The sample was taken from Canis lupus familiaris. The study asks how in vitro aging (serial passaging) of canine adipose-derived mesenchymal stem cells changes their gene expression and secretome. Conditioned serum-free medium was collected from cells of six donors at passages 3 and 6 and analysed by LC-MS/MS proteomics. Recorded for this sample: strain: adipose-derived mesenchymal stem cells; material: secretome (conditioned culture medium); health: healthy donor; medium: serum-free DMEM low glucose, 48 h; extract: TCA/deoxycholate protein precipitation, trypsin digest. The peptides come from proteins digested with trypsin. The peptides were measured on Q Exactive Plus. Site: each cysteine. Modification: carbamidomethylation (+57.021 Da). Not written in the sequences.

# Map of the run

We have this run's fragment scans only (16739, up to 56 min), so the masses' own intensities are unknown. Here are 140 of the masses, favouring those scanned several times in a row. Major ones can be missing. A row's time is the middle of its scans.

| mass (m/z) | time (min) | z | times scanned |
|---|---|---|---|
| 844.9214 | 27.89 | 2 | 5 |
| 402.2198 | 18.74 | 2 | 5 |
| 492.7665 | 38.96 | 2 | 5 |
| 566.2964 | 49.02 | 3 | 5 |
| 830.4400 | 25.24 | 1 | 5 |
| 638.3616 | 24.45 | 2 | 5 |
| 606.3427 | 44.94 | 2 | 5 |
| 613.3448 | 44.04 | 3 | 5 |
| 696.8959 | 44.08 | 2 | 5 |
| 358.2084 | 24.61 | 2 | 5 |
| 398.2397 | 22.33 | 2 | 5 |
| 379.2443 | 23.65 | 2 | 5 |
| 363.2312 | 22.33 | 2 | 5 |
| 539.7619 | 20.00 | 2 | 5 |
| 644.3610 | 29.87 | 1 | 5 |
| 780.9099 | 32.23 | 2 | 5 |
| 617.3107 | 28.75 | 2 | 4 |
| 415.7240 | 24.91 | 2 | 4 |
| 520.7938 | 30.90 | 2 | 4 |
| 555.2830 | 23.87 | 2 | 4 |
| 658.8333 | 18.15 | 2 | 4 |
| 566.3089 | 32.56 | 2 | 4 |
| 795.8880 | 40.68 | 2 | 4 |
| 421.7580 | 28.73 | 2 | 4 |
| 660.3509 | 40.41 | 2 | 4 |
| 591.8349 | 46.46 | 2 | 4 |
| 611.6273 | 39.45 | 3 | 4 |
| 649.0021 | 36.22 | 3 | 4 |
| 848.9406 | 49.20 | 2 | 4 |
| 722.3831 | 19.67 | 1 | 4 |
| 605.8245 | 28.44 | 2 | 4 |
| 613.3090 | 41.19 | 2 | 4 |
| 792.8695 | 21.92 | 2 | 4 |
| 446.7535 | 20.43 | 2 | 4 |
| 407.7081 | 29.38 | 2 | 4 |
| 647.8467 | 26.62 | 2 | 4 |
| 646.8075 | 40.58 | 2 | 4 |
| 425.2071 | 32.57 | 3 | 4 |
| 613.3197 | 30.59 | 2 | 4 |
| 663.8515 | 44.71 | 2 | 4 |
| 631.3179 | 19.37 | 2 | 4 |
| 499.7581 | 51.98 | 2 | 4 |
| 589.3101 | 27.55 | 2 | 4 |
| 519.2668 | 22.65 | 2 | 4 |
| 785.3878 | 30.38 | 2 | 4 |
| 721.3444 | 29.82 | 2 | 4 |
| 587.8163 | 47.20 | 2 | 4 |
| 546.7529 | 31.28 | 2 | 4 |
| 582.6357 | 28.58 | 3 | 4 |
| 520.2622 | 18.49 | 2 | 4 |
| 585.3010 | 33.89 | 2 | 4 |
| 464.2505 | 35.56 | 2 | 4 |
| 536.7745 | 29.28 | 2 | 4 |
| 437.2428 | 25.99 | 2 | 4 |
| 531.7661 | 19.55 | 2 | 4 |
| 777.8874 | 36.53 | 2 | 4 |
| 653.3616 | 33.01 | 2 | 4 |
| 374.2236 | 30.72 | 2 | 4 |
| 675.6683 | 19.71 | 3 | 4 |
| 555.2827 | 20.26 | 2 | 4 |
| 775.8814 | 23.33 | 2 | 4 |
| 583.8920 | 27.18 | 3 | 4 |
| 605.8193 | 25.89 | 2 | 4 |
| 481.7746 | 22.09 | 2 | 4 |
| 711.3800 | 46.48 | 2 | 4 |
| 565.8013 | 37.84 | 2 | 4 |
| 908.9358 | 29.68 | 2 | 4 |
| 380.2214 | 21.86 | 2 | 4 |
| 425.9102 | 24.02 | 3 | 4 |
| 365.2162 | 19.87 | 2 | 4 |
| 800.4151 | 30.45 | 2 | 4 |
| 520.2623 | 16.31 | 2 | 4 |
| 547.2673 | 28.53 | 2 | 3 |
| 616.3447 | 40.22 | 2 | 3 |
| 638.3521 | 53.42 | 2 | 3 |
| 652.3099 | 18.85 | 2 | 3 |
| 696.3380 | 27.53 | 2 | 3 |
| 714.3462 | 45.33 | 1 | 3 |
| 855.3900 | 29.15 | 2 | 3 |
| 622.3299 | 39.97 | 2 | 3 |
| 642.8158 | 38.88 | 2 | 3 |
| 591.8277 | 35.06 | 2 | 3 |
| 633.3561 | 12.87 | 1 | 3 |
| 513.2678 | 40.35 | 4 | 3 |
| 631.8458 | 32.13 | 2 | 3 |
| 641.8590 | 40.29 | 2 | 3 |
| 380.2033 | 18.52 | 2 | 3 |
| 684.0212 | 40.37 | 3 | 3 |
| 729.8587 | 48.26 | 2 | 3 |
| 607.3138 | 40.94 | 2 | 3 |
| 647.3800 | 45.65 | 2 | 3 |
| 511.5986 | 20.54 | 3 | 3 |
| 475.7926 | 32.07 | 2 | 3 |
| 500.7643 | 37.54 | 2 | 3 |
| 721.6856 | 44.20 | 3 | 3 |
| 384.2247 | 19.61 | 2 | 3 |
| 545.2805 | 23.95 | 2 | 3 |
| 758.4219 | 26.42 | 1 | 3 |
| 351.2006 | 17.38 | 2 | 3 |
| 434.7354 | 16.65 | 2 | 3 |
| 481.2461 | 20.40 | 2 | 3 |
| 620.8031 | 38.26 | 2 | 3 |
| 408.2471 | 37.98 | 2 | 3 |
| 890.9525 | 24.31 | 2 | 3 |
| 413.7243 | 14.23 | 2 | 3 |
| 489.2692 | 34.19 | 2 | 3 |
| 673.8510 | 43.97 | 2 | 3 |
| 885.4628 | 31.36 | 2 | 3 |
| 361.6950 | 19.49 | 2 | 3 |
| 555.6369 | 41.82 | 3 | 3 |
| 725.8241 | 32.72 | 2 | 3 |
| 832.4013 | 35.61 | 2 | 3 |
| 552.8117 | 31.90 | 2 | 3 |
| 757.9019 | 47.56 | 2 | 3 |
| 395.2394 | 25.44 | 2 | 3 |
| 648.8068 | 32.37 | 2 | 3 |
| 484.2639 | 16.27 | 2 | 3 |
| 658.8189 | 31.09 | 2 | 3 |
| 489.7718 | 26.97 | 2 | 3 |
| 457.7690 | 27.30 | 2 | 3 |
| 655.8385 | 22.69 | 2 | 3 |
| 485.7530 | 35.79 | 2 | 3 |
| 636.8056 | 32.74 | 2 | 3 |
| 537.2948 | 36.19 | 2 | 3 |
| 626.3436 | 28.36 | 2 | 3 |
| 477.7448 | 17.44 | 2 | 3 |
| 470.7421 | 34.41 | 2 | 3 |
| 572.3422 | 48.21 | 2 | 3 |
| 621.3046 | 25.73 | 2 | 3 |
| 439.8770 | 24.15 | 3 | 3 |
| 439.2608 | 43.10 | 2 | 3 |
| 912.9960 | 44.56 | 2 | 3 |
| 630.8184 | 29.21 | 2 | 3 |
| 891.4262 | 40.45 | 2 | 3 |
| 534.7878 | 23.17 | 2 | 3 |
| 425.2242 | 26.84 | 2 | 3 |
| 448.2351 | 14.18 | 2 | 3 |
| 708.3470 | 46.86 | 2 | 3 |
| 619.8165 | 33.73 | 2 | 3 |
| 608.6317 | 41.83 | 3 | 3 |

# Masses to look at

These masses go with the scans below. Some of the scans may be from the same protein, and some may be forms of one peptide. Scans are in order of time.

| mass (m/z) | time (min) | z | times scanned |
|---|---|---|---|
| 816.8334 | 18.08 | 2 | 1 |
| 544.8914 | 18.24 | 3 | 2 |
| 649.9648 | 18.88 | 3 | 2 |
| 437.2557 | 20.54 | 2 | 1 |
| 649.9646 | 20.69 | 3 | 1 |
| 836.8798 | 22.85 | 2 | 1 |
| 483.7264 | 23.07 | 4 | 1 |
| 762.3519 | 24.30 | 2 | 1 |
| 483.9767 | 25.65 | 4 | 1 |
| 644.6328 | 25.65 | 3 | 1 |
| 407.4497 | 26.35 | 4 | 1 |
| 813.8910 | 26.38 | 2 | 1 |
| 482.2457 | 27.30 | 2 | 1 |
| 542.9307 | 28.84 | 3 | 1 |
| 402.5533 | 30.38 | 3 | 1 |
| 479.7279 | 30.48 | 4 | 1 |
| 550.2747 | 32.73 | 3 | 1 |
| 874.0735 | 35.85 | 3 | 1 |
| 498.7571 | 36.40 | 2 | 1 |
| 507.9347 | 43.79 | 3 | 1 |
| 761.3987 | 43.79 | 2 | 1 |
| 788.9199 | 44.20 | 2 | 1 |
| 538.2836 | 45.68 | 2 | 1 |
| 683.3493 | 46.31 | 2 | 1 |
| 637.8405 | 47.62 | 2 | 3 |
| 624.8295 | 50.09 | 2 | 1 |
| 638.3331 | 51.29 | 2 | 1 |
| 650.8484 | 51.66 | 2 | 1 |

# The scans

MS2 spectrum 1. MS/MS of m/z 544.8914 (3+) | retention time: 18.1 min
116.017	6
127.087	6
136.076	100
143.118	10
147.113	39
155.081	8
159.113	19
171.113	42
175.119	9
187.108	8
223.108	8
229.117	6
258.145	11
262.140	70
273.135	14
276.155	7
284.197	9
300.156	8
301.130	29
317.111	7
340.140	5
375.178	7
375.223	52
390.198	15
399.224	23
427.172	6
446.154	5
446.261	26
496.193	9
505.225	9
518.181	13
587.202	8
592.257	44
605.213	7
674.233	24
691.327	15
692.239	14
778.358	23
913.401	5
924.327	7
Fragment ions: [(147.113, "y1 +K"), (276.155, "y2 +E"), (390.198, "y3 +N"), (505.225, "y4 +D"), (592.257, "y5 +S"), (691.327, "y6 +V"), (778.358, "y7 +S"), (301.130, "b2 +HY"), (518.181, "b4 +GC"), (605.213, "b5 +S"), (692.239, "b6 +S"), (258.145, "y2-H2O"), (340.140, "b3-H2O"), (587.202, "b5-H2O"), (674.233, "b6-H2O"), (924.327, "b8-H2O"), (273.135, "a2"), (159.113, "int(SV-CO)"), (187.108, "int(SV)"), (317.111, "int(SDN)"), (446.154, "int(SDNE)"), (136.076, "Imm-Y")]
Sequences that fit:
* HYGCSSYSVSDNEK | 99%
Source protein: Cathepsin B (CTSB, A0A8C0P4G7)

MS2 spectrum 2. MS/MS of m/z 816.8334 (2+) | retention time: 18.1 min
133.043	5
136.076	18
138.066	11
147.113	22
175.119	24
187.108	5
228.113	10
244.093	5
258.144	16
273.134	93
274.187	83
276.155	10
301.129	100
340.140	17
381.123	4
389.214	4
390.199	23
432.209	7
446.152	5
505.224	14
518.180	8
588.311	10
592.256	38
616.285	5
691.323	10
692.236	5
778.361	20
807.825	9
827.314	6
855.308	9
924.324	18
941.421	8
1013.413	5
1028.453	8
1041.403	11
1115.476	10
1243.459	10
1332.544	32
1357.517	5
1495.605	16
The same neutral mass as scan 1, at another charge and at about the same time. Recurring here: scan 1's b6, y1, y2, y3, y4, y5, y6 and y7.
Fragment ions: [(147.113, "y1 +K"), (276.155, "y2 +E"), (390.199, "y3 +N"), (505.224, "y4 +D"), (592.256, "y5 +S"), (691.323, "y6 +V"), (778.361, "y7 +S"), (941.421, "y8 +Y"), (1028.453, "y9 +S"), (1115.476, "y10 +S"), (1332.544, "y12 +GC"), (1495.605, "y13 +Y"), (301.129, "b2 +HY"), (518.180, "b4 +GC"), (692.236, "b6 +SS"), (855.308, "b7 +Y"), (1041.403, "b9 +SV"), (1243.459, "b11 +SD"), (1357.517, "b12 +N"), (258.144, "y2-H2O"), (340.140, "b3-H2O"), (924.324, "b8-H2O"), (273.134, "a2"), (827.314, "a7"), (1013.413, "a9"), (807.825, "precursor-H2O++"), (187.108, "int(SV)"), (244.093, "int(NE)"), (381.123, "int(YGC)"), (446.152, "int(SDNE)"), (133.043, "Imm-C(cam)"), (136.076, "Imm-Y")]
Sequences that fit:
* HYGCSSYSVSDNEK | 99%
Source protein: Cathepsin B (CTSB, A0A8C0P4G7)

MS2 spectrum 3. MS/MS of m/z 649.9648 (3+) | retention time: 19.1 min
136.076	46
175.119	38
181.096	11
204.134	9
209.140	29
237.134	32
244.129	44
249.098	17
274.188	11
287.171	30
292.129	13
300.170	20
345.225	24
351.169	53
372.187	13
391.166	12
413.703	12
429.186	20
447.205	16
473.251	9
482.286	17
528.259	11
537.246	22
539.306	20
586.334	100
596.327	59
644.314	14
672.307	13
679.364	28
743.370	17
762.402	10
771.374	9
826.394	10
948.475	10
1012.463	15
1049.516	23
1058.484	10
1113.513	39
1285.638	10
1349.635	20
Fragment ions: [(175.119, "y1 +R"), (274.188, "y2 +V"), (345.225, "y3 +A"), (482.286, "y4 +H"), (539.306, "y5 +G"), (596.327, "y6 +G"), (743.370, "y7 +M[Oxidation]"), (372.187, "y7++"), (244.129, "b3 +SGV"), (672.307, "b6 +YQH"), (771.374, "b7 +V"), (1058.484, "b10 +TGE"), (679.364, "y7-CH4SO"), (826.394, "y8-CH4SO"), (1012.463, "y10-CH4SO"), (1113.513, "y11-CH4SO"), (1349.635, "y13-CH4SO"), (644.314, "a6"), (429.186, "int(YQH)"), (528.259, "int(VYQH)"), (136.076, "Imm-Y")]
Sequences that fit:
* SGVYQHVTGEM[Oxidation]M[Oxidation]GGHAVR | 99%
Source protein: Cathepsin B (CTSB, A0A8C0P4G7)

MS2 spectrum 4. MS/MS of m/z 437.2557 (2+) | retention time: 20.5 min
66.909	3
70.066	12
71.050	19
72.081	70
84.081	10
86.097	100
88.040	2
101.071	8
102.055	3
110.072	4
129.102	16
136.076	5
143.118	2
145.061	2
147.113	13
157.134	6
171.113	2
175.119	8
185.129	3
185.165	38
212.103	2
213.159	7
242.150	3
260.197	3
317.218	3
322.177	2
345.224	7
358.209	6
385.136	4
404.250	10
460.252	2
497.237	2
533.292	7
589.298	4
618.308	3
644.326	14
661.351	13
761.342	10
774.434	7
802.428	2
Fragment ions: [(147.113, "y1 +K"), (260.197, "y2 +L"), (317.218, "y3 +G"), (404.250, "y4 +S"), (533.292, "y5 +E"), (661.351, "y6 +Q"), (774.434, "y7 +L"), (213.159, "b2 +VL"), (129.102, "y1-H2O"), (644.326, "y6-NH3"), (322.177, "y6-H2O++"), (185.165, "a2"), (145.061, "int(SG)"), (242.150, "int(LQ)"), (72.081, "Imm-V"), (84.081, "Imm-K-NH3"), (86.097, "Imm-L/I"), (101.071, "Imm-Q"), (102.055, "Imm-E")]
Sequences that fit:
* VLQESGLK | 99%
Source protein: Biliverdin reductase B (BLVRB, A0A8P0PFF5)
Likely also present: IGDEDIGR (2+, m/z 437.72): b2 171.113, y1 175.119, y3 345.224, y4 460.252, y5 589.298, y7 761.342

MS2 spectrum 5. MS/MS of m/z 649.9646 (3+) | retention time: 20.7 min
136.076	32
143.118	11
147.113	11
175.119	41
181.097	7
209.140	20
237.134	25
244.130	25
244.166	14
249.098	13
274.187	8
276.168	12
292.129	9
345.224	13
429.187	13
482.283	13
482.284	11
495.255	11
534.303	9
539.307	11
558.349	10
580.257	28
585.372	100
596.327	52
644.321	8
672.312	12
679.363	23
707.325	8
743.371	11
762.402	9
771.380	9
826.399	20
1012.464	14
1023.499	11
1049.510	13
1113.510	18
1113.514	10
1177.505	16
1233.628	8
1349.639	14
The same precursor as scan 3, but 2 min later. Shared peaks include scan 3's b7, y1, y2, y3, y4, y5, y6 and y7.
Fragment ions: [(175.119, "y1 +R"), (274.187, "y2 +V"), (345.224, "y3 +A"), (482.283, "y4 +H"), (539.307, "y5 +G"), (596.327, "y6 +G"), (743.371, "y7 +M[Oxidation]"), (1177.505, "y11"), (707.325, "y13++ +HV"), (244.130, "b3 +SGV"), (672.312, "b6 +YQH"), (771.380, "b7 +V"), (679.363, "y7-CH4SO"), (826.399, "y8-CH4SO"), (1012.464, "y10-CH4SO"), (1113.510, "y11-CH4SO"), (580.257, "y11-H2O++"), (1349.639, "y13-CH4SO"), (429.187, "int(YQH)"), (136.076, "Imm-Y")]
Sequences that fit:
* SGVYQHVTGEM[Oxidation]M[Oxidation]GGHAVR | 99%
Source protein: Cathepsin B (CTSB, A0A8C0P4G7)

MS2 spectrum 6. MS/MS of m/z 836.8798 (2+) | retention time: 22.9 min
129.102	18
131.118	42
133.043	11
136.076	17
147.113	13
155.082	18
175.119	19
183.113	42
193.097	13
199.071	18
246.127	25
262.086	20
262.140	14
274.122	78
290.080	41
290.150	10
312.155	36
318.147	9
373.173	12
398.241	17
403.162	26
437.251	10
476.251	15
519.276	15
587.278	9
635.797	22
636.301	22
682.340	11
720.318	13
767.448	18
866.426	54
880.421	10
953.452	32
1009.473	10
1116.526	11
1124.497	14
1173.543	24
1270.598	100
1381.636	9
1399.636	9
Fragment ions: [(147.113, "y1 +K"), (262.140, "y2 +D"), (519.276, "y4 +KE"), (682.340, "y5 +Y"), (866.426, "y7 +PS"), (953.452, "y8 +S"), (1116.526, "y9 +Y"), (1173.543, "y10 +G"), (587.278, "y10++"), (1270.598, "y11 +P"), (635.797, "y11++"), (1399.636, "y12 +E"), (274.122, "b2 +IC"), (403.162, "b3 +E"), (129.102, "y1-H2O"), (373.173, "y3-H2O"), (1381.636, "y12-H2O"), (246.127, "a2"), (155.082, "int(PG)"), (262.086, "int(CE-CO)"), (290.080, "int(CE)"), (318.147, "int(PGY)"), (476.251, "int(PSYK)"), (720.318, "int(PSYKED)"), (133.043, "Imm-C(cam)"), (136.076, "Imm-Y"), (636.301, "y11++ iso1")]
Sequences that fit:
* ICEPGYSPSYKEDK | 99%
Source protein: Cathepsin B (CTSB, A0A8C0P4G7)

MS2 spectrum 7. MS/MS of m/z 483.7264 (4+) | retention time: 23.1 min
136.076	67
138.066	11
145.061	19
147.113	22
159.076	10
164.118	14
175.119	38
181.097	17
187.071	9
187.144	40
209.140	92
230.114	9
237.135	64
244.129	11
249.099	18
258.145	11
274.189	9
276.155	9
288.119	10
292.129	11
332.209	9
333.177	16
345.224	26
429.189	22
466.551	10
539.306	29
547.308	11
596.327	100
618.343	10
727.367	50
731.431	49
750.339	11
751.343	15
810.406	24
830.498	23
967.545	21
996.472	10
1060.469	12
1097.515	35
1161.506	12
Against scan 5, this peptide measures about 16.00 Da lighter. Recurring here: scan 5's b3, y1, y2, y3, y5 and y6. Shifted by that mass: that scan's y7 to 727.367, y11 to 1161.506.
Fragment ions: [(175.119, "y1 +R"), (274.189, "y2 +V"), (345.224, "y3 +A"), (539.306, "y5 +GH"), (596.327, "y6 +G"), (727.367, "y7 +M"), (1060.469, "y10 +GEM[Oxidation]"), (1161.506, "y11 +T"), (466.551, "y13+++ +HV"), (145.061, "b2 +SG"), (244.129, "b3 +V"), (810.406, "y8-CH4SO"), (429.189, "y8-NH3++"), (996.472, "y10-CH4SO"), (1097.515, "y11-CH4SO"), (159.076, "int(TG)"), (187.071, "int(GE)"), (258.145, "int(VTG)"), (288.119, "int(TGE)"), (292.129, "int(YQ)"), (136.076, "Imm-Y")]
Sequences that fit:
* SGVYQHVTGEM[Oxidation]MGGHAVR | 98%
Source protein: Cathepsin B (CTSB, A0A8C0P4G7)
Likely also present: HVLATLGEK (2+, m/z 484.28): y1 147.113, b2 237.135, y2 276.155, y3 333.177, y5 547.308, y6 618.343, y7 731.431, y8 830.498

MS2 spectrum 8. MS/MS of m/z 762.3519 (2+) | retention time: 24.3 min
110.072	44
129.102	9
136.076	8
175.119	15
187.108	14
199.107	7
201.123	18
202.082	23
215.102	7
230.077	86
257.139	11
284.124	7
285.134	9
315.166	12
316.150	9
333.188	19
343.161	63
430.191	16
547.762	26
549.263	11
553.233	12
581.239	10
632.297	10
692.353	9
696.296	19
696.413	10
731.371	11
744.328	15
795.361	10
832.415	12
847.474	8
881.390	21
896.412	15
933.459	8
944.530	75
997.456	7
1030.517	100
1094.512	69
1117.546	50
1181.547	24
Fragment ions: [(175.119, "y1 +R"), (333.188, "y3 +GT"), (549.263, "y5 +SE"), (696.296, "y6 +M[Oxidation]"), (795.361, "y7 +V"), (896.412, "y8 +T"), (997.456, "y9 +T"), (1094.512, "y10 +P"), (547.762, "y10++"), (1181.547, "y11 +S"), (230.077, "b2 +ND"), (343.161, "b3 +L"), (430.191, "b4 +S"), (632.297, "y6-CH4SO"), (731.371, "y7-CH4SO"), (832.415, "y8-CH4SO"), (933.459, "y9-CH4SO"), (1030.517, "y10-CH4SO"), (1117.546, "y11-CH4SO"), (202.082, "a2"), (315.166, "a3"), (199.107, "int(PT)"), (201.123, "int(LS)"), (316.150, "int(DLS)")]
Sequences that fit:
* NDLSPTTVM[Oxidation]SEGTR | 99%
Source protein: Biliverdin reductase B (BLVRB, A0A8P0PFF5)

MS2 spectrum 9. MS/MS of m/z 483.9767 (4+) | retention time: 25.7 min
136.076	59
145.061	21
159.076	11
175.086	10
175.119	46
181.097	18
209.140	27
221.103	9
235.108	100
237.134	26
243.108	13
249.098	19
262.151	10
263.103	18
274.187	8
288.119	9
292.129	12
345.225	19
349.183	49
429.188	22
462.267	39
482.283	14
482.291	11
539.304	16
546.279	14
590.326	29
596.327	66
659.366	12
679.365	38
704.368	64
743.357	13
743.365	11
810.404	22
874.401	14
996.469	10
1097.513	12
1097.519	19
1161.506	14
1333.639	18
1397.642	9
Fragment ions: [(175.119, "y1 +R"), (274.187, "y2 +V"), (345.225, "y3 +A"), (482.283, "y4 +H"), (539.304, "y5 +G"), (596.327, "y6 +G"), (743.365, "y7 +M[Oxidation]"), (874.401, "y8 +M"), (1161.506, "y11 +TGE"), (1397.642, "y13 +HV"), (145.061, "b2 +SG"), (679.365, "y7-CH4SO"), (810.404, "y8-CH4SO"), (429.188, "y8-NH3++"), (996.469, "y10-CH4SO"), (1097.513, "y11-CH4SO"), (1333.639, "y13-CH4SO"), (288.119, "int(TGE)"), (136.076, "Imm-Y")]
Sequences that fit:
* SGVYQHVTGEMM[Oxidation]GGHAVR picked at isotope +1 | 95%
Source protein: Cathepsin B (CTSB, A0A8C0P4G7)

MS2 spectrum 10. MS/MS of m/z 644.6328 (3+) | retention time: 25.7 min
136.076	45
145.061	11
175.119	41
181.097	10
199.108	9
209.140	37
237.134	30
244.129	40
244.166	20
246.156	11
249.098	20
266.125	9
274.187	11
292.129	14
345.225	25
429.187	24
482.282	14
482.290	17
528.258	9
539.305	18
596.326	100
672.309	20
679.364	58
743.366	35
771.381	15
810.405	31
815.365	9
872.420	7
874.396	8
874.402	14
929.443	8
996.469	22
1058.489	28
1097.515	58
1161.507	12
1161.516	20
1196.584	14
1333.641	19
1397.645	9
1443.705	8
Same neutral mass as scan 7, in a different charge state, but 3 min later. A modification may sit on another residue here, which would move the fragments between the two sites. Shared peaks include that scan's b2, b3, y1, y2, y3, y5, y6 and y11.
Fragment ions: [(175.119, "y1 +R"), (274.187, "y2 +V"), (345.225, "y3 +A"), (482.282, "y4 +H"), (539.305, "y5 +G"), (596.326, "y6 +G"), (743.366, "y7 +M[Oxidation]"), (874.402, "y8 +M"), (1161.516, "y11 +TGE"), (1397.645, "y13 +HV"), (145.061, "b2 +SG"), (244.129, "b3 +V"), (672.309, "b6 +YQH"), (771.381, "b7 +V"), (872.420, "b8 +T"), (929.443, "b9 +G"), (1058.489, "b10 +E"), (679.364, "y7-CH4SO"), (810.405, "y8-CH4SO"), (429.187, "y8-NH3++"), (996.469, "y10-CH4SO"), (1097.515, "y11-CH4SO"), (1196.584, "y12-CH4SO"), (1333.641, "y13-CH4SO"), (209.140, "int(HV-CO)"), (237.134, "int(HV)"), (266.125, "int(QH)"), (292.129, "int(YQ)"), (528.258, "int(VYQH)"), (136.076, "Imm-Y")]
Sequences that fit:
* SGVYQHVTGEMM[Oxidation]GGHAVR | 95%
Source protein: Cathepsin B (CTSB, A0A8C0P4G7)

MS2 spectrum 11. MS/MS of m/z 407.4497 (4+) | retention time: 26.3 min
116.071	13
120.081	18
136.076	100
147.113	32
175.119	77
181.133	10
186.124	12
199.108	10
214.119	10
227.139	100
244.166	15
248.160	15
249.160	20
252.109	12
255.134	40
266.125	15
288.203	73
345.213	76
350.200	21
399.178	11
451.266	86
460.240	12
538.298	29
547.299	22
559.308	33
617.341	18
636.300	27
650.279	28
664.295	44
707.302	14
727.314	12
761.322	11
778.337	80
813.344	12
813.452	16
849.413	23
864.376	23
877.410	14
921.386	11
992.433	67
Fragment ions: [(175.119, "y1 +R"), (288.203, "y2 +L"), (451.266, "y3 +Y"), (538.298, "y4 +S"), (266.125, "b3 +AGH"), (664.295, "b6 +NFH"), (778.337, "b7 +N"), (877.410, "b8 +V"), (992.433, "b9 +D"), (617.341, "y5-H2O"), (636.300, "a6"), (849.413, "a8"), (186.124, "int(NV-CO)"), (214.119, "int(NV)"), (252.109, "int(HN)"), (399.178, "int(HNF)"), (120.081, "Imm-F"), (136.076, "Imm-Y")]
Sequences that fit:
* AGHNFHNVDPSYLR | 99%
Source protein: Cathepsin B (CTSB, A0A8C0P4G7)

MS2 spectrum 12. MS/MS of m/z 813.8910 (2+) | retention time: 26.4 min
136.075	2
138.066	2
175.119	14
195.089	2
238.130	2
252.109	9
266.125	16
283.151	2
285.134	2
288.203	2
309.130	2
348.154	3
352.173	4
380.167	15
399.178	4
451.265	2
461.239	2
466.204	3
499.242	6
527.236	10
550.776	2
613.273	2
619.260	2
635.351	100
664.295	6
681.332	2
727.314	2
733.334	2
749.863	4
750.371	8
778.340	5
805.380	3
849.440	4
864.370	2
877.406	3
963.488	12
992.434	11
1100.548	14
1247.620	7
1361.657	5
The same neutral mass as scan 11, at another charge and at about the same time. Shared peaks include that scan's b3, b6, b7, b8, b9, y1, y2 and y3.
Fragment ions: [(175.119, "y1 +R"), (288.203, "y2 +L"), (451.265, "y3 +Y"), (635.351, "y5 +PS"), (750.371, "y6 +D"), (849.440, "y7 +V"), (963.488, "y8 +N"), (1100.548, "y9 +H"), (550.776, "y9++"), (1247.620, "y10 +F"), (1361.657, "y11 +N"), (681.332, "y11++"), (749.863, "y12++ +H"), (266.125, "b3 +AGH"), (380.167, "b4 +N"), (527.236, "b5 +F"), (664.295, "b6 +H"), (778.340, "b7 +N"), (877.406, "b8 +V"), (992.434, "b9 +D"), (238.130, "a3"), (352.173, "a4"), (499.242, "a5"), (805.380, "precursor-NH3++"), (195.089, "int(GH)"), (252.109, "int(HN)"), (285.134, "int(FH)"), (309.130, "int(GHN)"), (348.154, "int(PSY)"), (399.178, "int(HNF)"), (461.239, "int(PSYL)"), (466.204, "int(HNVD)"), (136.075, "Imm-Y")]
Sequences that fit:
* AGHNFHNVDPSYLR | 99%
Source protein: Cathepsin B (CTSB, A0A8C0P4G7)

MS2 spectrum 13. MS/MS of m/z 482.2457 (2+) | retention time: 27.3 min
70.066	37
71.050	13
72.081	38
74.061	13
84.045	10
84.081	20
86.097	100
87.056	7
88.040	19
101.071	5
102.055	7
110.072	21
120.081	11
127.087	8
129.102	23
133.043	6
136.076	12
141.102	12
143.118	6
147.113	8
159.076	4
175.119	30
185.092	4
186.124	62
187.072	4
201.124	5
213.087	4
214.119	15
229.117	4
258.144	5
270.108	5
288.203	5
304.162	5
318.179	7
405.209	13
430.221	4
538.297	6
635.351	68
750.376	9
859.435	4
Relative to scan 12, the neutral mass is about 663.29 Da lighter. Recurring here: scan 12's y1, y2, y5 and y6. Shifted by that mass: scan 12's b8 to 214.119 (b2 here).
Fragment ions: [(175.119, "y1 +R"), (288.203, "y2 +L"), (538.297, "y4 +SY"), (635.351, "y5 +P"), (318.179, "y5++"), (750.376, "y6 +D"), (214.119, "b2 +NV"), (87.056, "a1"), (186.124, "a2"), (185.092, "int(PS)"), (213.087, "int(DP)"), (70.066, "Imm-P"), (72.081, "Imm-V"), (86.097, "Imm-L/I"), (88.040, "Imm-D"), (136.076, "Imm-Y")]
Sequences that fit:
* NVDPSYLR | 90%
Source protein: Cathepsin B (CTSB, A0A8C0P4G7)

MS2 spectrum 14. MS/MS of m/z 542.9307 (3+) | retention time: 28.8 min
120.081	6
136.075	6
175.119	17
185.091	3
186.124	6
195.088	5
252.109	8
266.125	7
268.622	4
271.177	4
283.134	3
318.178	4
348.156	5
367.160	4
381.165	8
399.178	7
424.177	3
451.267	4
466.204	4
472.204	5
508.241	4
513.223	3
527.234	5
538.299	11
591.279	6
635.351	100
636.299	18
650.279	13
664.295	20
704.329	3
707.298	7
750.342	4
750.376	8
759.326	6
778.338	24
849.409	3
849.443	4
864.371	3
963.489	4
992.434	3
Same neutral mass as scan 11, at another charge, but 2 min later. Recurring here: scan 11's b3, b6, b7, b9, y1, y3 and y4.
Fragment ions: [(175.119, "y1 +R"), (451.267, "y3 +YL"), (538.299, "y4 +S"), (635.351, "y5 +P"), (318.178, "y5++"), (750.376, "y6 +D"), (849.443, "y7 +V"), (963.489, "y8 +N"), (266.125, "b3 +AGH"), (527.234, "b5 +NF"), (664.295, "b6 +H"), (778.338, "b7 +N"), (992.434, "b9 +VD"), (271.177, "y2-NH3"), (636.299, "a6"), (750.342, "a7"), (185.091, "int(PS)"), (195.088, "int(GH)"), (252.109, "int(HN)"), (348.156, "int(PSY)"), (399.178, "int(HNF)"), (466.204, "int(HNVD)"), (513.223, "int(NFHN)"), (120.081, "Imm-F"), (136.075, "Imm-Y")]
Sequences that fit:
* AGHNFHNVDPSYLR | 99%
Source protein: Cathepsin B (CTSB, A0A8C0P4G7)

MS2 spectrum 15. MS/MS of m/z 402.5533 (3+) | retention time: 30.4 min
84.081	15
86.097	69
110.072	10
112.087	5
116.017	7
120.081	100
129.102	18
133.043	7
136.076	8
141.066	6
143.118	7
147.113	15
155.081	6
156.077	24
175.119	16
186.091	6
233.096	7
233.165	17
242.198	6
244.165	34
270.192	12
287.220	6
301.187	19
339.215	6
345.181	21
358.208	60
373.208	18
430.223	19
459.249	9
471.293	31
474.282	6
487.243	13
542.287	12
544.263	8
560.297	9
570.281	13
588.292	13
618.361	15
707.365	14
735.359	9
Fragment ions: [(147.113, "y1 +K"), (244.165, "y2 +P"), (301.187, "y3 +G"), (358.208, "y4 +G"), (471.293, "y5 +L"), (618.361, "y6 +F"), (270.192, "b2 +RL"), (430.223, "b3 +C"), (487.243, "b4 +G"), (588.292, "b5 +T"), (735.359, "b6 +F"), (129.102, "y1-H2O"), (570.281, "b5-H2O"), (242.198, "a2"), (459.249, "a4"), (560.297, "a5"), (707.365, "a6"), (155.081, "int(GP)"), (84.081, "Imm-K-NH3"), (86.097, "Imm-L/I"), (112.087, "Imm-R-NH3"), (120.081, "Imm-F"), (133.043, "Imm-C(cam)")]
Sequences that fit:
* RLCGTFLGGPK | 99%
Source protein: Cathepsin B (CTSB, A0A8C0P4G7)

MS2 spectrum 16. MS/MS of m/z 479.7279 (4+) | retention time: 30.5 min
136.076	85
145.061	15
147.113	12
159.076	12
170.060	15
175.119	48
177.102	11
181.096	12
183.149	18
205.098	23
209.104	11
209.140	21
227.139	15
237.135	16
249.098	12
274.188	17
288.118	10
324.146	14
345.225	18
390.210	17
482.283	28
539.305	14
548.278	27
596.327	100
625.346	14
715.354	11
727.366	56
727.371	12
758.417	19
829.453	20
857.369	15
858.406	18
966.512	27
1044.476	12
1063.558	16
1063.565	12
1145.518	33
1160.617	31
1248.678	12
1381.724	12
Relative to scan 7, the neutral mass is about 15.99 Da lighter. Shared peaks include scan 7's b2, y1, y2, y3, y5, y6 and y7. Shifted by that mass: that scan's y10 to 1044.476, y11 to 1145.518.
Fragment ions: [(175.119, "y1 +R"), (274.188, "y2 +V"), (345.225, "y3 +A"), (482.283, "y4 +H"), (539.305, "y5 +G"), (596.327, "y6 +G"), (727.366, "y7 +M"), (858.406, "y8 +M"), (1044.476, "y10 +GE"), (1145.518, "y11 +T"), (145.061, "b2 +SG"), (159.076, "int(TG)"), (209.104, "int(HA)"), (209.140, "int(HV-CO)"), (237.135, "int(HV)"), (288.118, "int(TGE)"), (136.076, "Imm-Y")]
Sequences that fit:
* SGVYQHVTGEMMGGHAVR | 99%
Source protein: Cathepsin B (CTSB, A0A8C0P4G7)

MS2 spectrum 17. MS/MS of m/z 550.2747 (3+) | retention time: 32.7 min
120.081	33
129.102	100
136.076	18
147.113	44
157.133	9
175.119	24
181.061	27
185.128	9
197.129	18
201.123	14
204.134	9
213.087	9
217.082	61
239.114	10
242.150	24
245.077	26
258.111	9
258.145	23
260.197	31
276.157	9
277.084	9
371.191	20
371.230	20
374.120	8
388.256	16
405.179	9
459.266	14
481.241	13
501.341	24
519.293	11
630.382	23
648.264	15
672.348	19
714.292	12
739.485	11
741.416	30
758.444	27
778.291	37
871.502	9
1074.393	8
Fragment ions: [(147.113, "y1 +K"), (260.197, "y2 +L"), (388.256, "y3 +Q"), (501.341, "y4 +I"), (630.382, "y5 +E"), (758.444, "y6 +Q"), (245.077, "b2 +DE"), (374.120, "b3 +E"), (778.291, "b6 +KM[Oxidation]E"), (129.102, "y1-H2O"), (371.230, "y3-NH3"), (741.416, "y6-NH3"), (714.292, "b6-CH4SO"), (217.082, "a2"), (242.150, "int(IQ)"), (258.111, "int(QE)"), (258.145, "int(EK)"), (277.084, "int(M[Oxidation]E)"), (371.191, "int(EIQ)"), (405.179, "int(EKM[Oxidation])")]
Sequences that fit:
* DEEKM[Oxidation]EIQEIQLK | 50%
* DEEKM[Oxidation]ELQEIQLK | 50%
Source protein: Tropomyosin alpha-4 chain (A0A8C0MQ26)

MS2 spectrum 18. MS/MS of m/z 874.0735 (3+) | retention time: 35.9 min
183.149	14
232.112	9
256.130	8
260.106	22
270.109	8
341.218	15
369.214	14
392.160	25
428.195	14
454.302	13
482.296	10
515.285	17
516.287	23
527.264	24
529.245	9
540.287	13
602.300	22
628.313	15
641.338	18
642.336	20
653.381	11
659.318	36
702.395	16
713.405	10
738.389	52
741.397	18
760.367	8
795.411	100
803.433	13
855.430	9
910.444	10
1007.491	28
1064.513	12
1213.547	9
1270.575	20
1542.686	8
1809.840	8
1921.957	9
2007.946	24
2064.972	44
Fragment ions: none made
Sequences that fit: not identified

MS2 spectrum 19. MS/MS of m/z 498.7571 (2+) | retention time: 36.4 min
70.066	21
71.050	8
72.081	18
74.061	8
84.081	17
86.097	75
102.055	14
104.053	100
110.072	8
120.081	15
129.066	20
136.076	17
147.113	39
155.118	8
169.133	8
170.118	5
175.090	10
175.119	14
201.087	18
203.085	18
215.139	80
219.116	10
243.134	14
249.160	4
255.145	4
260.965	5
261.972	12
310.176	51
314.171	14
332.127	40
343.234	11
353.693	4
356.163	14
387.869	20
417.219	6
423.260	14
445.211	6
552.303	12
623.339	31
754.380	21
Fragment ions: [(147.113, "y1 +K"), (310.176, "y2 +Y"), (423.260, "y3 +I"), (552.303, "y4 +E"), (623.339, "y5 +A"), (754.380, "y6 +M"), (243.134, "b2 +EI"), (445.211, "b4 +MA"), (356.163, "b3-H2O"), (102.055, "a1"), (215.139, "a2"), (417.219, "a4"), (175.090, "int(MA-CO)"), (201.087, "int(AE)"), (203.085, "int(MA)"), (314.171, "int(AEI)"), (332.127, "int(MAE)"), (84.081, "Imm-K-NH3"), (86.097, "Imm-L/I"), (104.053, "Imm-M"), (136.076, "Imm-Y")]
Sequences that fit:
* EIMAEIYK | 99%
Source protein: Cathepsin B (CTSB, A0A8C0P4G7)

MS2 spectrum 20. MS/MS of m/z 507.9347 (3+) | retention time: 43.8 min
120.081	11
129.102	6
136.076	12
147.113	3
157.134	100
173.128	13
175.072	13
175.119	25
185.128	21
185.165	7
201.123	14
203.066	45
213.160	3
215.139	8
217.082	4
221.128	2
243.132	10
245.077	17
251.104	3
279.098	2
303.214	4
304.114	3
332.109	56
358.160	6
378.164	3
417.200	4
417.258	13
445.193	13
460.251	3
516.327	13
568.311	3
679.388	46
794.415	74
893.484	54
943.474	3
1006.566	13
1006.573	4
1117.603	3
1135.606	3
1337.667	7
Fragment ions: [(175.119, "y1 +R"), (303.214, "y2 +K"), (417.258, "y3 +N"), (516.327, "y4 +V"), (679.388, "y5 +Y"), (794.415, "y6 +D"), (893.484, "y7 +V"), (1006.566, "y8 +L"), (1135.606, "y9 +E"), (568.311, "y9++"), (1337.667, "y11 +SD"), (185.128, "b2 +AL"), (1117.603, "y9-H2O"), (157.134, "a2"), (173.128, "int(LS-CO)"), (175.072, "int(SD-CO)"), (185.165, "int(LV-CO)"), (201.123, "int(LS)"), (203.066, "int(SD)"), (213.160, "int(LV)"), (215.139, "int(EL-CO)"), (217.082, "int(DE-CO)"), (243.132, "int(EL)"), (245.077, "int(DE)"), (251.104, "int(DY-CO)"), (279.098, "int(DY)"), (332.109, "int(SDE)"), (358.160, "int(DEL)"), (378.164, "int(VDY)"), (445.193, "int(LSDE)"), (136.076, "Imm-Y")]
Sequences that fit:
* ALSDELVDYVNKR | 99%
Source protein: Cathepsin B (CTSB, A0A8C0P4G7)

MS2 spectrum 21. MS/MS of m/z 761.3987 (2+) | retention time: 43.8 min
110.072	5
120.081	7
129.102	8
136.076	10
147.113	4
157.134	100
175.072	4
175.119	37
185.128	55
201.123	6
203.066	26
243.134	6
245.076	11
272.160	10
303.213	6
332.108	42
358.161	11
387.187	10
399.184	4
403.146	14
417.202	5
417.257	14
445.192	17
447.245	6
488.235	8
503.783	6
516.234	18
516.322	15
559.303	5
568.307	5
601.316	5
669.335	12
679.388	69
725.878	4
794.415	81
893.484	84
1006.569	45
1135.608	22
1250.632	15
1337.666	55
The same neutral mass as scan 20, at another charge and at about the same time. Shared peaks include scan 20's y4, y5, y6, y7, y8, y9, y9++ and y11.
Fragment ions: [(175.119, "y1 +R"), (303.213, "y2 +K"), (417.257, "y3 +N"), (516.322, "y4 +V"), (679.388, "y5 +Y"), (794.415, "y6 +D"), (893.484, "y7 +V"), (447.245, "y7++"), (1006.569, "y8 +L"), (503.783, "y8++"), (1135.608, "y9 +E"), (568.307, "y9++"), (1250.632, "y10 +D"), (1337.666, "y11 +S"), (669.335, "y11++"), (725.878, "y12++ +L"), (185.128, "b2 +AL"), (272.160, "b3 +S"), (387.187, "b4 +D"), (516.234, "b5 +E"), (559.303, "y9-H2O++"), (157.134, "a2"), (488.235, "a5"), (175.072, "int(SD-CO)"), (201.123, "int(LS)"), (203.066, "int(SD)"), (243.134, "int(EL)"), (245.076, "int(DE)"), (332.108, "int(SDE)"), (358.161, "int(DEL)"), (445.192, "int(LSDE)"), (136.076, "Imm-Y")]
Sequences that fit:
* ALSDELVDYVNKR | 99%
Source protein: Cathepsin B (CTSB, A0A8C0P4G7)

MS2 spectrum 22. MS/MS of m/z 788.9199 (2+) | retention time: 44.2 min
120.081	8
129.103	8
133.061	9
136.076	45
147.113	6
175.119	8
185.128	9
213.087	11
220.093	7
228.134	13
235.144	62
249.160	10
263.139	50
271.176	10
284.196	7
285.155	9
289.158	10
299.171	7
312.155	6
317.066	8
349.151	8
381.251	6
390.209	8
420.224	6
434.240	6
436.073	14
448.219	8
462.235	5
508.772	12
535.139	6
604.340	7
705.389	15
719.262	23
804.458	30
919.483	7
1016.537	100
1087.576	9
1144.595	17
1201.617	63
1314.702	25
Fragment ions: [(175.119, "y1 +R"), (289.158, "y3 +GG"), (390.209, "y4 +T"), (604.340, "y6 +TL"), (705.389, "y7 +T"), (804.458, "y8 +V"), (919.483, "y9 +D"), (1016.537, "y10 +P"), (508.772, "y10++"), (1087.576, "y11 +A"), (1144.595, "y12 +G"), (1201.617, "y13 +G"), (1314.702, "y14 +I"), (263.139, "b2 +VY"), (235.144, "a2"), (213.087, "int(PD)"), (228.134, "int(IGG)"), (299.171, "int(IGGA)"), (312.155, "int(PDV)"), (136.076, "Imm-Y")]
Sequences that fit:
* VYIGGAPDVTTLTGGR | 99%
Source protein: Basement membrane-specific heparan sulfate proteoglycan core protein (A0A8C0RWF7)

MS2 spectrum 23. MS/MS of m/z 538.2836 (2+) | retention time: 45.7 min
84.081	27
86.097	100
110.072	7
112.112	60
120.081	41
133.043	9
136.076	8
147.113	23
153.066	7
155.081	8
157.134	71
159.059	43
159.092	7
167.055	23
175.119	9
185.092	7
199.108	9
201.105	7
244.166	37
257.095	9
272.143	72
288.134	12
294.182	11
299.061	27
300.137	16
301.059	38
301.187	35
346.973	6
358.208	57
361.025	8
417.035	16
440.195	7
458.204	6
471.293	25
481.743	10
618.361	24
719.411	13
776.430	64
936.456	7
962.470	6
Against scan 15, this peptide measures about 130.09 Da lighter. The peaks in common include that scan's y1, y2, y3, y4, y5 and y6. Shifted by that mass: scan 15's b3 to 300.137 (b2 here), b5 to 458.204 (b4 here).
Fragment ions: [(147.113, "y1 +K"), (244.166, "y2 +P"), (301.187, "y3 +G"), (358.208, "y4 +G"), (471.293, "y5 +L"), (618.361, "y6 +F"), (719.411, "y7 +T"), (776.430, "y8 +G"), (936.456, "y9 +C"), (300.137, "b2 +[Delta:H(2)C(2)]-LC"), (458.204, "b4 +GT"), (440.195, "b4-H2O"), (112.112, "a1"), (272.143, "a2"), (155.081, "int(GP)"), (84.081, "Imm-K-NH3"), (86.097, "Imm-L/I"), (120.081, "Imm-F"), (133.043, "Imm-C(cam)")]
Sequences that fit:
* [Delta:H(2)C(2)]-LCGTFLGGPK | 90%
Source protein: Cathepsin B (CTSB, A0A8C0P4G7)

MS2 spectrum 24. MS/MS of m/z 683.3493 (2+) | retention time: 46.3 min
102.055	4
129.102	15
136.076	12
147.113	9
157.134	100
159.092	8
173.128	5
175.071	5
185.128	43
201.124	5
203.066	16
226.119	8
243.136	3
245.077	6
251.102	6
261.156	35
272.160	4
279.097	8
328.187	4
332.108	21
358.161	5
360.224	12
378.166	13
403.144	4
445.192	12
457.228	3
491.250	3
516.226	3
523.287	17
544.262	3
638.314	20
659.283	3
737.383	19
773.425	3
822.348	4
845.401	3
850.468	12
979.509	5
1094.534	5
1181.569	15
Relative to scan 20, this peptide measures about 156.10 Da lighter. Shared peaks include scan 20's b2. Moved by the same mass: scan 20's y2 to 147.113 (y1 here), y3 to 261.156 (y2 here), y4 to 360.224 (y3 here), y5 to 523.287 (y4 here), y6 to 638.314 (y5 here).
Fragment ions: [(147.113, "y1 +K"), (261.156, "y2 +N"), (360.224, "y3 +V"), (523.287, "y4 +Y"), (638.314, "y5 +D"), (737.383, "y6 +V"), (850.468, "y7 +L"), (979.509, "y8 +E"), (1094.534, "y9 +D"), (1181.569, "y10 +S"), (185.128, "b2 +AL"), (272.160, "b3 +S"), (516.226, "b5 +DE"), (129.102, "y1-H2O"), (157.134, "a2"), (173.128, "int(LS-CO)"), (175.071, "int(SD-CO)"), (201.124, "int(LS)"), (203.066, "int(SD)"), (243.136, "int(EL)"), (245.077, "int(DE)"), (251.102, "int(DY-CO)"), (279.097, "int(DY)"), (328.187, "int(LVD)"), (332.108, "int(SDE)"), (358.161, "int(DEL)"), (378.166, "int(VDY)"), (445.192, "int(LSDE)"), (457.228, "int(DELV)"), (491.250, "int(LVDY)"), (102.055, "Imm-E"), (136.076, "Imm-Y")]
Sequences that fit:
* ALSDELVDYVNK | 99%
Source protein: Cathepsin B (CTSB, A0A8C0P4G7)

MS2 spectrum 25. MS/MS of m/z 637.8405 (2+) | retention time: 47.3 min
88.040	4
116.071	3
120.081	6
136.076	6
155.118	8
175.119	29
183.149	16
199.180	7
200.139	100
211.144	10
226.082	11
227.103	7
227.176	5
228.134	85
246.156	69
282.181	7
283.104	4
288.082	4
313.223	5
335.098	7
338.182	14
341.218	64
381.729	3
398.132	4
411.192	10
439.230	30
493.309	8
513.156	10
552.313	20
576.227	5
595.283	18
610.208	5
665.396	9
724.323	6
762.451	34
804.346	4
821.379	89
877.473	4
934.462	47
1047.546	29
Fragment ions: [(175.119, "y1 +R"), (246.156, "y2 +A"), (595.283, "y5 +SFD"), (724.323, "y6 +E"), (821.379, "y7 +P"), (411.192, "y7++"), (934.462, "y8 +L"), (1047.546, "y9 +I"), (228.134, "b2 +NL"), (341.218, "b3 +I"), (804.346, "y7-NH3"), (200.139, "a2"), (313.223, "a3"), (183.149, "int(LP-CO)"), (199.180, "int(LI-CO)"), (211.144, "int(LP)"), (227.103, "int(PE)"), (227.176, "int(LI)"), (576.227, "int(PESFD)"), (88.040, "Imm-D"), (120.081, "Imm-F")]
Sequences that fit:
* NLILPESFDAR | 99%
Source protein: Cathepsin B (CTSB, A0A8C0P4G7)

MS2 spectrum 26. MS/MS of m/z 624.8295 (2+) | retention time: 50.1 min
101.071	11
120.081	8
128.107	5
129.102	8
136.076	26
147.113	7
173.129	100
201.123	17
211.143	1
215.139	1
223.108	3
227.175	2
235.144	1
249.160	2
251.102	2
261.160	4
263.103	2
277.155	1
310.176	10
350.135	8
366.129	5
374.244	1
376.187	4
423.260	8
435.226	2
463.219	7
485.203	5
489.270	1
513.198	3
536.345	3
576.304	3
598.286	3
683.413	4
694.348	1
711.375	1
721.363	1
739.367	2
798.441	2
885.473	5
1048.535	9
Fragment ions: [(147.113, "y1 +K"), (310.176, "y2 +Y"), (423.260, "y3 +L"), (536.345, "y4 +L"), (683.413, "y5 +F"), (798.441, "y6 +D"), (885.473, "y7 +S"), (1048.535, "y8 +Y"), (201.123, "b2 +TV"), (129.102, "y1-H2O"), (173.129, "a2"), (223.108, "int(YS-CO)"), (227.175, "int(LL)"), (249.160, "int(LY-CO)"), (251.102, "int(YS)"), (261.160, "int(FL)"), (263.103, "int(DF)"), (277.155, "int(LY)"), (350.135, "int(SDF)"), (366.129, "int(YSD)"), (374.244, "int(FLL)"), (376.187, "int(DFL)"), (463.219, "int(SDFL)"), (489.270, "int(DFLL)"), (513.198, "int(YSDF)"), (120.081, "Imm-F"), (136.076, "Imm-Y")]
Sequences that fit:
* TVYSDFLLYK | 99%
Source protein: Cathepsin B (CTSB, A0A8C0P4G7)

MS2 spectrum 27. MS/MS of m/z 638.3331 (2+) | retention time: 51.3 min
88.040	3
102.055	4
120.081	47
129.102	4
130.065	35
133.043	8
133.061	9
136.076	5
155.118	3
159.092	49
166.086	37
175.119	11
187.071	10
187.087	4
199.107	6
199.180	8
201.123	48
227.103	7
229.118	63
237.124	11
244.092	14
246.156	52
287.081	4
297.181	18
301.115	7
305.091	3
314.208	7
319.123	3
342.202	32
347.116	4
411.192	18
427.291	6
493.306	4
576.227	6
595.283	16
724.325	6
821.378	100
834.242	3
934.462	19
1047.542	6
Compared with scan 25, this peptide measures about 0.99 Da heavier. Shared peaks include scan 25's y1, y2, y5, y6, y7, y7++, y8 and y9. Moved by the same mass: that scan's b2 to 229.118, b3 to 342.202.
Fragment ions: [(175.119, "y1 +R"), (246.156, "y2 +A"), (595.283, "y5 +SFD"), (724.325, "y6 +E"), (821.378, "y7 +P"), (411.192, "y7++"), (934.462, "y8 +L"), (1047.542, "y9 +I"), (229.118, "b2 +N[Deamidated]L"), (342.202, "b3 +I"), (88.040, "a1"), (201.123, "a2"), (314.208, "a3"), (187.071, "int(DA)"), (199.107, "int(PE-CO)"), (227.103, "int(PE)"), (576.227, "int(PESFD)"), (102.055, "Imm-E"), (120.081, "Imm-F")]
Sequences that fit:
* N[Deamidated]LILPESFDAR | 98%
Source protein: Cathepsin B (CTSB, A0A8C0P4G7)

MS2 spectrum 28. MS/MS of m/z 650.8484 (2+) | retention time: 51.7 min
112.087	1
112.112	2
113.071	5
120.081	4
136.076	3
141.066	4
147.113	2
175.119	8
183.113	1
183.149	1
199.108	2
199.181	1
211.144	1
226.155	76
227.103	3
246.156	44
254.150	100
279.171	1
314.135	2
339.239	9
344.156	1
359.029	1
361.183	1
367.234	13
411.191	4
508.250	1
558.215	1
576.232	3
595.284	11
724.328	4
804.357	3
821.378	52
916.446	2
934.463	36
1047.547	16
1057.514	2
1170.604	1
Relative to scan 25, the neutral mass is about 26.02 Da heavier. Shared peaks include that scan's y1, y2, y5, y6, y7, y7++, y8 and y9. Moved by the same mass: that scan's b2 to 254.150, b3 to 367.234.
Fragment ions: [(175.119, "y1 +R"), (246.156, "y2 +A"), (361.183, "y3 +D"), (508.250, "y4 +F"), (595.284, "y5 +S"), (724.328, "y6 +E"), (821.378, "y7 +P"), (411.191, "y7++"), (934.463, "y8 +L"), (1047.547, "y9 +I"), (141.066, "b1 +[Delta:H(2)C(2)]-N"), (254.150, "b2 +L"), (367.234, "b3 +I"), (344.156, "y3-NH3"), (804.357, "y7-NH3"), (916.446, "y8-H2O"), (113.071, "a1"), (226.155, "a2"), (339.239, "a3"), (183.149, "int(LP-CO)"), (199.108, "int(PE-CO)"), (211.144, "int(LP)"), (227.103, "int(PE)"), (314.135, "int(PES)"), (576.232, "int(PESFD)"), (112.087, "Imm-R-NH3"), (120.081, "Imm-F")]
Sequences that fit:
* [Delta:H(2)C(2)]-NLILPESFDAR | 90%
Source protein: Cathepsin B (CTSB, A0A8C0P4G7)

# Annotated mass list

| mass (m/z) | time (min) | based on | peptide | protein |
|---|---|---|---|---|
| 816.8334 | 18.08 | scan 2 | HYGCSSYSVSDNEK | CTSB |
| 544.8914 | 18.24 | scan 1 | HYGCSSYSVSDNEK | CTSB |
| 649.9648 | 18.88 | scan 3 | SGVYQHVTGEM[Oxidation]M[Oxidation]GGHAVR | CTSB |
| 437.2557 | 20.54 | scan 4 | VLQESGLK | BLVRB |
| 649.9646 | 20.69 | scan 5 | SGVYQHVTGEM[Oxidation]M[Oxidation]GGHAVR | CTSB |
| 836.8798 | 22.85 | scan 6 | ICEPGYSPSYKEDK | CTSB |
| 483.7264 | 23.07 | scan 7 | SGVYQHVTGEM[Oxidation]MGGHAVR | CTSB |
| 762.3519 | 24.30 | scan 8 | NDLSPTTVM[Oxidation]SEGTR | BLVRB |
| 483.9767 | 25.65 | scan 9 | SGVYQHVTGEMM[Oxidation]GGHAVR picked at isotope +1 | CTSB |
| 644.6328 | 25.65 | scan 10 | SGVYQHVTGEMM[Oxidation]GGHAVR | CTSB |
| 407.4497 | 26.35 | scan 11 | AGHNFHNVDPSYLR | CTSB |
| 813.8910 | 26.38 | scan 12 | AGHNFHNVDPSYLR | CTSB |
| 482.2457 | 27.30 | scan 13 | NVDPSYLR | CTSB |
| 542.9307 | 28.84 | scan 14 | AGHNFHNVDPSYLR | CTSB |
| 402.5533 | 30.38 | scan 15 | RLCGTFLGGPK | CTSB |
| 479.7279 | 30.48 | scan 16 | SGVYQHVTGEMMGGHAVR | CTSB |
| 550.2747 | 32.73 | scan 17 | DEEKM[Oxidation]EIQEIQLK (I or L uncertain) | Tropomyosin alpha-4 chain (A0A8C0MQ26) |
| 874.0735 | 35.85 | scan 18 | unknown | - |
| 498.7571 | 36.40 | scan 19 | EIMAEIYK | CTSB |
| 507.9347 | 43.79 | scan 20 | ALSDELVDYVNKR | CTSB |
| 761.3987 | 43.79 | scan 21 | ALSDELVDYVNKR | CTSB |
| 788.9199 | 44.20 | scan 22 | VYIGGAPDVTTLTGGR | Basement membrane-specific heparan sulfate proteoglycan core protein (A0A8C0RWF7) |
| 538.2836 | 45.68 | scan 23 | [Delta:H(2)C(2)]-LCGTFLGGPK | CTSB |
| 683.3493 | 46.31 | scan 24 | ALSDELVDYVNK | CTSB |
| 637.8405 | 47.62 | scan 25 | NLILPESFDAR | CTSB |
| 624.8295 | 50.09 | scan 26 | TVYSDFLLYK | CTSB |
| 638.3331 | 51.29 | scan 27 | N[Deamidated]LILPESFDAR | CTSB |
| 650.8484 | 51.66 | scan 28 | [Delta:H(2)C(2)]-NLILPESFDAR | CTSB |

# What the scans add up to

- Scans 1, 2, 3, 5, 6, 7, 9, 10, 11, 12, 13, 14, 15, 16, 19, 20, 21, 23, 24, 25, 26, 27 and 28: 12 peptides of Cathepsin B (CTSB, A0A8C0P4G7). These scans cover residues 25-37, 43-67, 77-87, 275-310 and 319-346 of its 404 residues.
- Scans 4 and 8: 2 peptides of Biliverdin reductase B (BLVRB, A0A8P0PFF5). These scans cover residues 134-147 and 193-200 of its 275 residues.